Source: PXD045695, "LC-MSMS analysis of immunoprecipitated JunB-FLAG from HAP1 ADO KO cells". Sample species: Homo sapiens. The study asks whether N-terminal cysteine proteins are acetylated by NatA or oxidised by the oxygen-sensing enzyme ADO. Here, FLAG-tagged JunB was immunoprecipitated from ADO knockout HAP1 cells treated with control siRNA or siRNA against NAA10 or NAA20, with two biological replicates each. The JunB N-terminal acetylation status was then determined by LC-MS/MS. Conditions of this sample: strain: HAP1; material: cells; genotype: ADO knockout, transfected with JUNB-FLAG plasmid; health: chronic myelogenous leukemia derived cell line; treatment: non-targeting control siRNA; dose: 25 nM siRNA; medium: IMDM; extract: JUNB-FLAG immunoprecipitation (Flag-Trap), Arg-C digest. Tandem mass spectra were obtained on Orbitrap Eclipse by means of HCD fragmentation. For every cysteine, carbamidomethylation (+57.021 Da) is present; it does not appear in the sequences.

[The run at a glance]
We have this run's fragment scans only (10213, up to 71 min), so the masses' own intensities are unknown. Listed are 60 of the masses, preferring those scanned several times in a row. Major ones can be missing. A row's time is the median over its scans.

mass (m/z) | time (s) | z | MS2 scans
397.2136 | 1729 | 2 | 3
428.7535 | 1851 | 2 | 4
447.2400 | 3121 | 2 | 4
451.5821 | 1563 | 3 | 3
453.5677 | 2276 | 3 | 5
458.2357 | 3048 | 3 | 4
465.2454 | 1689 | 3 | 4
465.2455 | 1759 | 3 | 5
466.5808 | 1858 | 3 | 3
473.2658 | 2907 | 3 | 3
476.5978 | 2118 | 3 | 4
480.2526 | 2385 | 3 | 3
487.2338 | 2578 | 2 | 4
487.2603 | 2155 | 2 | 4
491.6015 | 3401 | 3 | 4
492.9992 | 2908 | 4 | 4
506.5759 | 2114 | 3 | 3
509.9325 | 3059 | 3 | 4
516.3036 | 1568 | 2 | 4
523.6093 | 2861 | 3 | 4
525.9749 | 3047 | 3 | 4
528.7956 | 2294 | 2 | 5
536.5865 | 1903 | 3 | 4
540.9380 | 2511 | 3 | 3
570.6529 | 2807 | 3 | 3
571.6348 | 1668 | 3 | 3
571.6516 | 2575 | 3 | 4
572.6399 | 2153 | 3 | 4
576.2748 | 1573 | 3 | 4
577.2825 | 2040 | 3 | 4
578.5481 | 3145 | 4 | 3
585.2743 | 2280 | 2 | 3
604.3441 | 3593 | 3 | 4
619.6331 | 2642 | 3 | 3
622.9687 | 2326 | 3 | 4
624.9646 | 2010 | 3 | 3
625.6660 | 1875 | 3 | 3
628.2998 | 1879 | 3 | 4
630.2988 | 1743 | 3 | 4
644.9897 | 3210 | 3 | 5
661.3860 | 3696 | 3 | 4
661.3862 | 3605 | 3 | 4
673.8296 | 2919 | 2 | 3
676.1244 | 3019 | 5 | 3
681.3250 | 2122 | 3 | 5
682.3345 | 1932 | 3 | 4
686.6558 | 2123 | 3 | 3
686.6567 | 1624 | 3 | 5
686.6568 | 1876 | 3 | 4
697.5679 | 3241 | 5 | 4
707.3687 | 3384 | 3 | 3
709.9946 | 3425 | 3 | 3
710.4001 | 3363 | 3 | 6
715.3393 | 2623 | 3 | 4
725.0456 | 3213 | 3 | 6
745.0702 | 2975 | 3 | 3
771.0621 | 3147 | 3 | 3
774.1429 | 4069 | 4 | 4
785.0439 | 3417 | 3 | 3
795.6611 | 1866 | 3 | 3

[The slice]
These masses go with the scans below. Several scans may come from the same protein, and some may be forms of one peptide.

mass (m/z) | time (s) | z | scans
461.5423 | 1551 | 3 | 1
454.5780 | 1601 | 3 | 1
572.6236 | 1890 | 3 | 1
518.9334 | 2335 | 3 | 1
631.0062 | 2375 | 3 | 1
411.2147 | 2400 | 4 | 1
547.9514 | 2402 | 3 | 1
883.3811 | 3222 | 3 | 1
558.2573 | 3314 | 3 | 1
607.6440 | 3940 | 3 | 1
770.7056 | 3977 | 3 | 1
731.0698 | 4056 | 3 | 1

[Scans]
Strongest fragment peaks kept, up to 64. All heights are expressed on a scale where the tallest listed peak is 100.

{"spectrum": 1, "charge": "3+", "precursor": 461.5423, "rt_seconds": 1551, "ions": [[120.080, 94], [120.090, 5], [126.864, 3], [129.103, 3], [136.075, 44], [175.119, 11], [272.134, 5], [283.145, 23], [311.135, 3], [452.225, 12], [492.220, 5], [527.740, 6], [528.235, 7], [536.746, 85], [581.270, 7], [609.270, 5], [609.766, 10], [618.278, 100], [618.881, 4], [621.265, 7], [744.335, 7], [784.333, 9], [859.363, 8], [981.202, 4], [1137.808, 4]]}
Fragment matches: y1 +R (175.12), y3 +YN (452.23), y4 +E (581.27), y5 +Y (744.34), y6 +D (859.36), y8++ +GR (536.75), y9++ +Y (618.28), b2 +FY (311.14), y2-NH3 (272.13), y8-H2O++ (527.74), y8-NH3++ (528.24), y9-H2O++ (609.27), y9-NH3++ (609.77), b6-H2O (784.33), a2 (283.15), int(YGRD) (492.22), imm F (120.08), imm Y (136.08)
Candidates, best first: {"FYGRDYEYNR": "99%"}
From: Heterogeneous nuclear ribonucleoprotein U-like protein 2 (HNRNPUL2, Q1KMD3)

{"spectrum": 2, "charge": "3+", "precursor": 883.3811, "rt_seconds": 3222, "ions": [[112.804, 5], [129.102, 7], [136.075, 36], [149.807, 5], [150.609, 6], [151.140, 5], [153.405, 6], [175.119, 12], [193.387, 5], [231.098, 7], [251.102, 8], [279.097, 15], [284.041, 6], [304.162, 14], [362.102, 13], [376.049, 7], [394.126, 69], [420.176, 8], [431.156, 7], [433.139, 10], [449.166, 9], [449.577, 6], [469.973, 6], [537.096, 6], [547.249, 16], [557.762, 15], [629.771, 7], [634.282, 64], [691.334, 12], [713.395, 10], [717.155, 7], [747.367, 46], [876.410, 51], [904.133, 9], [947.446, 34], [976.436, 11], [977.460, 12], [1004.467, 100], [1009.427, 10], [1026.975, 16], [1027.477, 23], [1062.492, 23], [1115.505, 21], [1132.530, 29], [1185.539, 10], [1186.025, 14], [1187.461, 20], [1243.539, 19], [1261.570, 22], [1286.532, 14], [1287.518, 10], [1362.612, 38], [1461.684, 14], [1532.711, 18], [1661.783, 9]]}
Fragment matches: y1 +R (175.12), y2 +E (304.16), y4 +NE (547.25), y5 +S (634.28), y6 +L (747.37), y7 +E (876.41), y8 +A (947.45), y9 +G (1004.47), y10 +Q (1132.53), y11 +E (1261.57), y12 +T (1362.61), y13 +V (1461.68), y14 +A (1532.71), y18++ (1026.98), y19++ +A (1062.49), b2 +YD (279.10), b3 +D (394.13), b10 (1187.46), b11 +V (1286.53), y10-NH3 (1115.51), y10-H2O++ (557.76), a2 (251.10), int(TE) (231.10), int(DDM) (362.10), int(CMK) (420.18), int(DDMA) (433.14), imm Y (136.08), y18++ isotope (1027.48)
Candidates, best first: {"YDDMATCMKAVTEQGAELSNEER": "99%"}
From: 14-3-3 protein theta (YWHAQ, P27348)

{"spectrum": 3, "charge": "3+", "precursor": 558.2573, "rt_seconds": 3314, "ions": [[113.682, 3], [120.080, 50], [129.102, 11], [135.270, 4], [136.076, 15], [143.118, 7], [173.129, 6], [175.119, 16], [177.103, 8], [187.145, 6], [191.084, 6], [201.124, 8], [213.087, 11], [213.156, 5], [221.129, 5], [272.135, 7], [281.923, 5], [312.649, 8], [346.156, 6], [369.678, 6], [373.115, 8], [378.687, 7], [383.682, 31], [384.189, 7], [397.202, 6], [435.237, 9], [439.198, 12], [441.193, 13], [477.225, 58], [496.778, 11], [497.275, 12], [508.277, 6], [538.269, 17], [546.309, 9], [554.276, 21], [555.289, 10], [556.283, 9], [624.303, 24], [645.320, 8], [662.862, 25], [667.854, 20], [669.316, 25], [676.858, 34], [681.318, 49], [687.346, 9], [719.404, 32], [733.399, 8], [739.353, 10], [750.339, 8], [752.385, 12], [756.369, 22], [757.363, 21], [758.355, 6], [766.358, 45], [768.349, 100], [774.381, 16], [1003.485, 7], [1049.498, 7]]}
Fragment matches: y1 +R (175.12), y4 +GMN (477.23), y5 +F (624.30), y5++ (312.65), y6 +G (681.32), y7 +S (768.35), b6 (687.35), b7 +S (774.38), y2-NH3 (272.14), y7-H2O (750.34), y8-H2O++ (441.19), b5-H2O (555.29), b5-NH3 (556.28), b7-H2O (756.37), b7-NH3 (757.36), int(TV-CO) (173.13), int(TV) (201.12), imm F (120.08)
Candidates, best first: {"QPFTVNSMSGFGMNR": "99%"}
From: CCR4-NOT transcription complex subunit 2 (CNOT2, Q9NZN8)

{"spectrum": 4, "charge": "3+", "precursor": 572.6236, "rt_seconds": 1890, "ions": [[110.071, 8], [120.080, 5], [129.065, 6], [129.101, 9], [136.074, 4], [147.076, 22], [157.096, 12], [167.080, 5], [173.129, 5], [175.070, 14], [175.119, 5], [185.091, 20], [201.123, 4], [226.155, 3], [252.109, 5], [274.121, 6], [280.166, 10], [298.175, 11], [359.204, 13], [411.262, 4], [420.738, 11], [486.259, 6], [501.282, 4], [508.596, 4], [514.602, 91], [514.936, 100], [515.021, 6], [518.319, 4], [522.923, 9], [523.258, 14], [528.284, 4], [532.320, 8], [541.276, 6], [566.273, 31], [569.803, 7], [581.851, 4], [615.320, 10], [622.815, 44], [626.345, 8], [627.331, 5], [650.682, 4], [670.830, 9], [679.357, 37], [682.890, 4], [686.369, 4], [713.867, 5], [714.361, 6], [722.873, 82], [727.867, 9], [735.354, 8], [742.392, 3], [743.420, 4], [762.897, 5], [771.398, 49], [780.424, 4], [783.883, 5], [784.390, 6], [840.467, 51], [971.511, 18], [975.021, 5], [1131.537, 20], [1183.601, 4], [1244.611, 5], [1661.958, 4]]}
Fragment matches: y1 +R (175.12), y3 +PS (359.20), y5 +QQ (615.32), y6 +K (743.42), y7 +P (840.47), y7++ (420.74), y8 +M (971.51), y8++ (486.26), y9 +C (1131.54), y9++ (566.27), y10 +I (1244.61), y10++ (622.82), y11++ +I (679.36), y12++ +S (722.87), y13++ +P (771.40), y13+++ (514.60), b2 +SS (175.07), b13++ (727.87), y12-H2O++ (713.87), y12-NH3++ (714.36), a2 (147.08), int(SP-CO) (157.10), int(SP-H2O) (167.08), int(SI-CO) (173.13), int(SP) (185.09), int(SI) (201.12), int(PK) (226.16), int(IC) (274.12), int(PSI-H2O) (280.17), int(PSI) (298.18), int(PSII) (411.26), y13+++ isotope (514.94)
Candidates, best first: {"SSPSIICMPKQQPSR": "99%"}
From: CCR4-NOT transcription complex subunit 2 (CNOT2, Q9NZN8)

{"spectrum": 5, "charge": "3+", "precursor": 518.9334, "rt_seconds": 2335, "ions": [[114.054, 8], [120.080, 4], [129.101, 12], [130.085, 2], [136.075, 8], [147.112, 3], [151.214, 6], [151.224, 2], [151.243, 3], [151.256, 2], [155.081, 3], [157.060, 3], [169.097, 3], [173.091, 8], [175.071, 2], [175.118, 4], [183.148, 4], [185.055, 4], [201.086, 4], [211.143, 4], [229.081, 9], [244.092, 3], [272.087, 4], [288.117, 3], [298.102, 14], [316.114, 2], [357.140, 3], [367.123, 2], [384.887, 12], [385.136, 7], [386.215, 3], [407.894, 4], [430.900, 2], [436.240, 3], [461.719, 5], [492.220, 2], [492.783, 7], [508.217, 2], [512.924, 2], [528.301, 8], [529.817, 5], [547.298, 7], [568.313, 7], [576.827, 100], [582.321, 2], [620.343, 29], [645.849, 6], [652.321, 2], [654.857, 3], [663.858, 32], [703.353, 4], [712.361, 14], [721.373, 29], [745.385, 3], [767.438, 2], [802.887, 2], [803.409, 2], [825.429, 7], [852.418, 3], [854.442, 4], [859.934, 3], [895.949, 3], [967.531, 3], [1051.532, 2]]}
Fragment matches: y1 +R (175.12), y4 +GGP (386.22), y8++ (436.24), y9++ +L (492.78), y10++ +A (528.30), y11++ +P (576.83), y12++ +S (620.34), y13++ +S (663.86), y14++ +D (721.37), b1 +(ac)-A (114.05), b2 +D (229.08), b3 +S (316.11), y8-NH3 (854.44), y9-NH3 (967.53), y11-NH3++ (568.31), y13-H2O++ (654.86), y14-H2O++ (712.36), b3-H2O (298.10), b4-H2O (385.14), a2 (201.09), a3 (288.12), prec-H2O+++ (512.92), int(GP) (155.08), int(SS-H2O) (157.06), int(PA) (169.10), int(SS) (175.07), int(EGG) (244.09)
Candidates, best first: {"(ac)-ADSSPALSLREGGPR": "99%"}
From: LysM and putative peptidoglycan-binding domain-containing protein 2 (LYSMD2, Q8IV50)

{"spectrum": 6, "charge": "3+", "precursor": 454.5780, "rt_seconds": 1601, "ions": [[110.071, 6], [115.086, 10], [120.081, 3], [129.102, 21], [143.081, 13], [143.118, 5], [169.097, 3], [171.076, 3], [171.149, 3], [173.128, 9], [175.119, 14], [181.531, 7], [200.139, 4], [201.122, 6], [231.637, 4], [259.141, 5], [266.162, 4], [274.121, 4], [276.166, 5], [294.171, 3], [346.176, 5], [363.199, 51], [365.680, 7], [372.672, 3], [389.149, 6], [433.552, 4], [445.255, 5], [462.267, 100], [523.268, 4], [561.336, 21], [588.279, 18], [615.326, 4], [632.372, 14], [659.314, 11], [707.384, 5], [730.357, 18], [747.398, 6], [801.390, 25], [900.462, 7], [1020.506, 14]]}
Fragment matches: y1 +R (175.12), y2 +T (276.17), y3 +S (363.20), y4 +V (462.27), y4++ (231.64), y5 +V (561.34), y6 +A (632.37), y7 +D (747.40), y9 +CL (1020.51), b2 +AA (143.08), b6 (615.33), b7 +D (730.36), b7++ (365.68), b8 +A (801.39), b9 +V (900.46), y2-NH3 (259.14), a2 (115.09), int(AK) (200.14), int(CL) (274.12), int(CLD) (389.15)
Candidates, best first: {"AAAKCLDAVVSTR": "99%"}
From: Cullin-associated NEDD8-dissociated protein 1 (CAND1, Q86VP6)

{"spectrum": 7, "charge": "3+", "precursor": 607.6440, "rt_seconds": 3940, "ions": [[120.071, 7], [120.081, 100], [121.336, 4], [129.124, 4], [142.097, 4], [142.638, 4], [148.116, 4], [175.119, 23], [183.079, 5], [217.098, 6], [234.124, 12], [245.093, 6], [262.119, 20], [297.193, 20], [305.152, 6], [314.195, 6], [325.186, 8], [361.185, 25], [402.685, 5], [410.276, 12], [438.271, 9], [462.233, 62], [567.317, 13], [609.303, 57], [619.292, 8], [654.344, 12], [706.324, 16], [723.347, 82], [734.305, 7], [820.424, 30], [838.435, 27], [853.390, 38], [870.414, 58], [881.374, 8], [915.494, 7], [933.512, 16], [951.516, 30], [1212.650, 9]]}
Fragment matches: y1 +R (175.12), y3 +AD (361.19), y4 +T (462.23), y5 +F (609.30), y5++ (305.15), y6 +N (723.35), y7 +F (870.41), b4 (325.19), b5 +L (438.27), b6 +E (567.32), b7 +S (654.34), b9 +PS (838.44), b10 +I (951.52), y6-NH3 (706.32), y7-NH3 (853.39), y11-NH3++ (619.29), b9-H2O (820.42), b10-H2O (933.51), a4 (297.19), a5 (410.28), int(FN-CO) (234.12), int(FN) (262.12), imm F (120.08)
Candidates, best first: {"GPGLLESPSIFNFTADR": "99%"}
From: La-related protein 4B (LARP4B, Q92615)

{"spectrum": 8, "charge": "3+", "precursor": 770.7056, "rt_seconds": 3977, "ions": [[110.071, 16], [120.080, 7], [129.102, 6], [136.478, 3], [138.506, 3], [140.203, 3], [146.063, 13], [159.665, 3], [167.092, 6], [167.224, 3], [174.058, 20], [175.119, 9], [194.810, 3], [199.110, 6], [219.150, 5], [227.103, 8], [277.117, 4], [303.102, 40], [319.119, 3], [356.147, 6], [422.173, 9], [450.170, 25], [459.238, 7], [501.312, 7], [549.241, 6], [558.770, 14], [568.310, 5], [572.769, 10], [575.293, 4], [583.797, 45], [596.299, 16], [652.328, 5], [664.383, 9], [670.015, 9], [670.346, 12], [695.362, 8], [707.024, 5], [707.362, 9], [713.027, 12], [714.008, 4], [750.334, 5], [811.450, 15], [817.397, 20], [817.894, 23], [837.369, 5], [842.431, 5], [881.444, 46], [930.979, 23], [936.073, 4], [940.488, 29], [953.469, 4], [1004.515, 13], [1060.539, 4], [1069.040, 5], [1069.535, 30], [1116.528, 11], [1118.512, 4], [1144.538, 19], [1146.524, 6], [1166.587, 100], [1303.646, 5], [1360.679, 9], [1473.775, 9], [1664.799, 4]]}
Fragment matches: y1 +R (175.12), y4 +NLV (501.31), y5 +Y (664.38), y6 +F (811.45), y7 +E (940.49), y8 +E (1069.54), y9 +P (1166.59), y9++ (583.80), y10 +H (1303.65), y10++ (652.33), y11 +G (1360.68), y13++ +CL (817.40), y14++ +K (881.44), y15++ +V (930.98), y16++ +F (1004.52), y16+++ (670.02), y17++ +E (1069.04), y17+++ (713.03), b1 +(ac)-M (174.06), b2 +E (303.10), b3 +F (450.17), b4 +V (549.24), b6 +KC (837.37), b9 +LGH (1144.54), b9++ (572.77), b12++ +PEE (750.33), a1 (146.06), a3 (422.17), int(PE-CO) (199.11), int(PE) (227.10), int(EF) (277.12), int(PEE) (356.15), int(KCLG) (459.24), imm H (110.07), imm F (120.08), y16+++ isotope (670.35), y13++ isotope (817.89)
Candidates, best first: {"(ac)-MEFVKCLGHPEEFYNLVR": "99%"}
From: Squalene synthase (FDFT1, P37268)

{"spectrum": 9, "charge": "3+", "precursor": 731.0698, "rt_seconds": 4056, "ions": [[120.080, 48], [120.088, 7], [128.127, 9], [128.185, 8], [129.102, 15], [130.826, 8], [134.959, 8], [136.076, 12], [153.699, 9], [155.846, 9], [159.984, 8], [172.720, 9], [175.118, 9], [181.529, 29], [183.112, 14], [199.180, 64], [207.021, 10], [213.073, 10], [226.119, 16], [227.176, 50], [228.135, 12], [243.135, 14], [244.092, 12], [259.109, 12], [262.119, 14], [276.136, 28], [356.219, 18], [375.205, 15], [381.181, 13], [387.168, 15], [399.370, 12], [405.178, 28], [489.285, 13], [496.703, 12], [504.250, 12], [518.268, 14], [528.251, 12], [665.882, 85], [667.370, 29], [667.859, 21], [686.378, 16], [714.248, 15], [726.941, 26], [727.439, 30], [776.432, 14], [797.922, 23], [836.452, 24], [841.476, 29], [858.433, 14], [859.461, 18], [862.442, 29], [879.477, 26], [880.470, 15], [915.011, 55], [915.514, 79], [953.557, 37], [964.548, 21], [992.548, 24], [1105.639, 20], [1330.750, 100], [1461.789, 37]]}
Fragment matches: y1 +R (175.12), y4 +KAD (489.29), y7 +NYL (879.48), y8 +L (992.55), y9 +L (1105.64), y11 +PQ (1330.75), y11++ (665.88), y12 +M (1461.79), b2 +IL (227.18), b3 +E (356.22), y7-NH3 (862.44), y14-NH3++ (836.45), a2 (199.18), int(PQ) (226.12), int(QV) (228.14), int(LE) (243.14), int(FQ) (276.14), int(FQV) (375.21), int(EFQ-H2O) (387.17), int(EFQ) (405.18), int(EFQV) (504.25), imm F (120.08), imm Y (136.08)
Candidates, best first: {"ILEFQVMPQLLNYLKADR": "99%"}
From: Programmed cell death protein 2 (PDCD2, Q16342)

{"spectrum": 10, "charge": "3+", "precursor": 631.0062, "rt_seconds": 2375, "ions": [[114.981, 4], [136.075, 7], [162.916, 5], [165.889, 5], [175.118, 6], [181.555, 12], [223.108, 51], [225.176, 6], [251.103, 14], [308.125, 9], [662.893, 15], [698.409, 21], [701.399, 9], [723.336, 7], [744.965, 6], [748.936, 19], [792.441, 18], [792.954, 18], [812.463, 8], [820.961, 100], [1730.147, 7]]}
Fragment matches: y1 +R (175.12), y7 (701.40), y13++ (662.89), y14++ +A (698.41), y15++ +T (748.94), y16++ +S (792.44), y17++ +G (820.96), b2 +SY (251.10), b3 +G (308.13), a2 (223.11), imm Y (136.08)
Candidates, best first: {"SYGSTASVRAPLGAGVIER": "90%"}
From: LysM and putative peptidoglycan-binding domain-containing protein 2 (LYSMD2, Q8IV50)

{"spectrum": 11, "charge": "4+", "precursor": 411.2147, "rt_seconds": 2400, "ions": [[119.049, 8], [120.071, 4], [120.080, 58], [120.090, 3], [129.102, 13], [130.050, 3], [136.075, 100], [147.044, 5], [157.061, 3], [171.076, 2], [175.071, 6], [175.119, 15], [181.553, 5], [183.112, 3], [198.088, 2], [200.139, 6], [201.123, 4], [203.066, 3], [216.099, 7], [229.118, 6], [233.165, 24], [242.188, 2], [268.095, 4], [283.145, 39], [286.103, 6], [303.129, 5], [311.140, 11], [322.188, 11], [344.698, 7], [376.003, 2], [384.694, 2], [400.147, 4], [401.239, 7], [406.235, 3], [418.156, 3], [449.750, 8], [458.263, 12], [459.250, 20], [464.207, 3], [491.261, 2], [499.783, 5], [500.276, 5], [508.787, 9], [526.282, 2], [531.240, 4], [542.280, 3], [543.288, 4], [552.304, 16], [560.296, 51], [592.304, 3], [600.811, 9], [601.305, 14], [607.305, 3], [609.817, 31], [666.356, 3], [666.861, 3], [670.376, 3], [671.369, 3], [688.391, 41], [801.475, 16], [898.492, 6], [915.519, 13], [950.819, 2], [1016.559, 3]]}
Fragment matches: y1 +R (175.12), y2 +F (322.19), y3 +H (459.25), y4 +T (560.30), y5 +K (688.39), y5++ (344.70), y6 +L (801.48), y6++ (401.24), y7 +N (915.52), y7++ (458.26), y8 +T (1016.56), y8++ (508.79), y9++ +S (552.30), y10++ +D (609.82), y11++ +I (666.36), b2 +YF (311.14), b10++ (592.30), y4-H2O (542.28), y5-H2O (670.38), y5-NH3 (671.37), y7-NH3 (898.49), y7-NH3++ (449.75), y8-H2O++ (499.78), y8-NH3++ (500.28), y10-H2O++ (600.81), y10-NH3++ (601.31), a2 (283.15), int(DS-CO) (175.07), int(TN-H2O) (198.09), int(ID-CO) (201.12), int(DS) (203.07), int(TN) (216.10), int(ID) (229.12), int(LK) (242.19), int(STN) (303.13), int(DSTN) (418.16), imm F (120.08), imm Y (136.08), y11++ isotope (666.86)
Candidates, best first: {"YFIDSTNLKTHFR": "99%"}
From: Zinc finger protein 593 (ZNF593, O00488)

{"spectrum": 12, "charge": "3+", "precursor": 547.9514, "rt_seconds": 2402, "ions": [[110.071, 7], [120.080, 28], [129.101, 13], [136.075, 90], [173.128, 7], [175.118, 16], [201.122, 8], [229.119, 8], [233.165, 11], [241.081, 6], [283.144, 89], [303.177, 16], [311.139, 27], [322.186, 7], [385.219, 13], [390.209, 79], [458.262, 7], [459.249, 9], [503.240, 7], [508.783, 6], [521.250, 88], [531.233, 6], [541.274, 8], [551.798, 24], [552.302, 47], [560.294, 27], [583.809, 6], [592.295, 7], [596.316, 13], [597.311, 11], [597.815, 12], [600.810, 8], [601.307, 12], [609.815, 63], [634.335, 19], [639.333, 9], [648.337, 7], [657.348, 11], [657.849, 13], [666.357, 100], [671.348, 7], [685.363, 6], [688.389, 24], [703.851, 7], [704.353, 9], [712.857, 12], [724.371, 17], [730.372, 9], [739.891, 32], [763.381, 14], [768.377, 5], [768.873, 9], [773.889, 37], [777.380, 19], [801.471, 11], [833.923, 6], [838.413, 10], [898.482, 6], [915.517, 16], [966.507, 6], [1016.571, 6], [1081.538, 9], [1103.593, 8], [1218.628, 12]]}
Same neutral mass as scan 11, at another charge and at about the same time. The peaks in common include scan 11's y6, y7, y7++, y8, y8++, y9++, y10++ and y11++.
Fragment matches: y1 +R (175.12), y2 +F (322.19), y3 +H (459.25), y4 +T (560.29), y5 +K (688.39), y6 +L (801.47), y7 +N (915.52), y7++ (458.26), y8 +T (1016.57), y8++ (508.78), y9 +S (1103.59), y9++ (552.30), y10 +D (1218.63), y10++ (609.82), y11++ +I (666.36), y12++ +F (739.89), b2 +YF (311.14), y7-NH3 (898.48), y10-H2O++ (600.81), y10-NH3++ (601.31), y11-H2O++ (657.35), y11-NH3++ (657.85), a2 (283.14), int(ID-CO) (201.12), int(ID) (229.12), imm H (110.07), imm F (120.08), imm Y (136.08)
Candidates, best first: {"YFIDSTNLKTHFR": "99%"}
From: Zinc finger protein 593 (ZNF593, O00488)
Further peaks fit a co-eluting peptide: IRDPNQGGKDITEEIMSGAR/4 at m/z 547.53, with y3 (303.18), b3 (385.22), y4 (390.21), y5 (521.25), b5 (596.32), y6 (634.34), b6 (724.37), y7 (763.38), b8 (838.41), b9 (966.51), b10 (1081.54)

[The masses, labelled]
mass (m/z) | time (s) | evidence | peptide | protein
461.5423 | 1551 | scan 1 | FYGRDYEYNR | HNRNPUL2
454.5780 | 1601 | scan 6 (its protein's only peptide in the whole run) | AAAKCLDAVVSTR | CAND1 (rests on one peptide)
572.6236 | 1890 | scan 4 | SSPSIICMPKQQPSR | CNOT2
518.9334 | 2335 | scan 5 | (ac)-ADSSPALSLREGGPR | LYSMD2
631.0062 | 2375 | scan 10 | SYGSTASVRAPLGAGVIER | LYSMD2
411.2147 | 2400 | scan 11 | YFIDSTNLKTHFR | ZNF593
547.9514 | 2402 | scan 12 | YFIDSTNLKTHFR | ZNF593
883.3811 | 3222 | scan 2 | YDDMATCMKAVTEQGAELSNEER | YWHAQ
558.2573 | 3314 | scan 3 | QPFTVNSMSGFGMNR | CNOT2
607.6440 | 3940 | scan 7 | GPGLLESPSIFNFTADR | LARP4B
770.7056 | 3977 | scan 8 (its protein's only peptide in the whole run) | (ac)-MEFVKCLGHPEEFYNLVR | FDFT1 (rests on one peptide)
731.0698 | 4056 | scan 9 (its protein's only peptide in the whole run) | ILEFQVMPQLLNYLKADR | PDCD2 (rests on one peptide)

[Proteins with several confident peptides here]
- Scans 3 and 4: 2 peptides of CCR4-NOT transcription complex subunit 2 (CNOT2, Q9NZN8). These scans cover residues 169-198 of its 540 residues.
- Scans 5 and 10: 2 peptides of LysM and putative peptidoglycan-binding domain-containing protein 2 (LYSMD2, Q8IV50). These scans cover residues 2-16 and 51-69 of its 215 residues.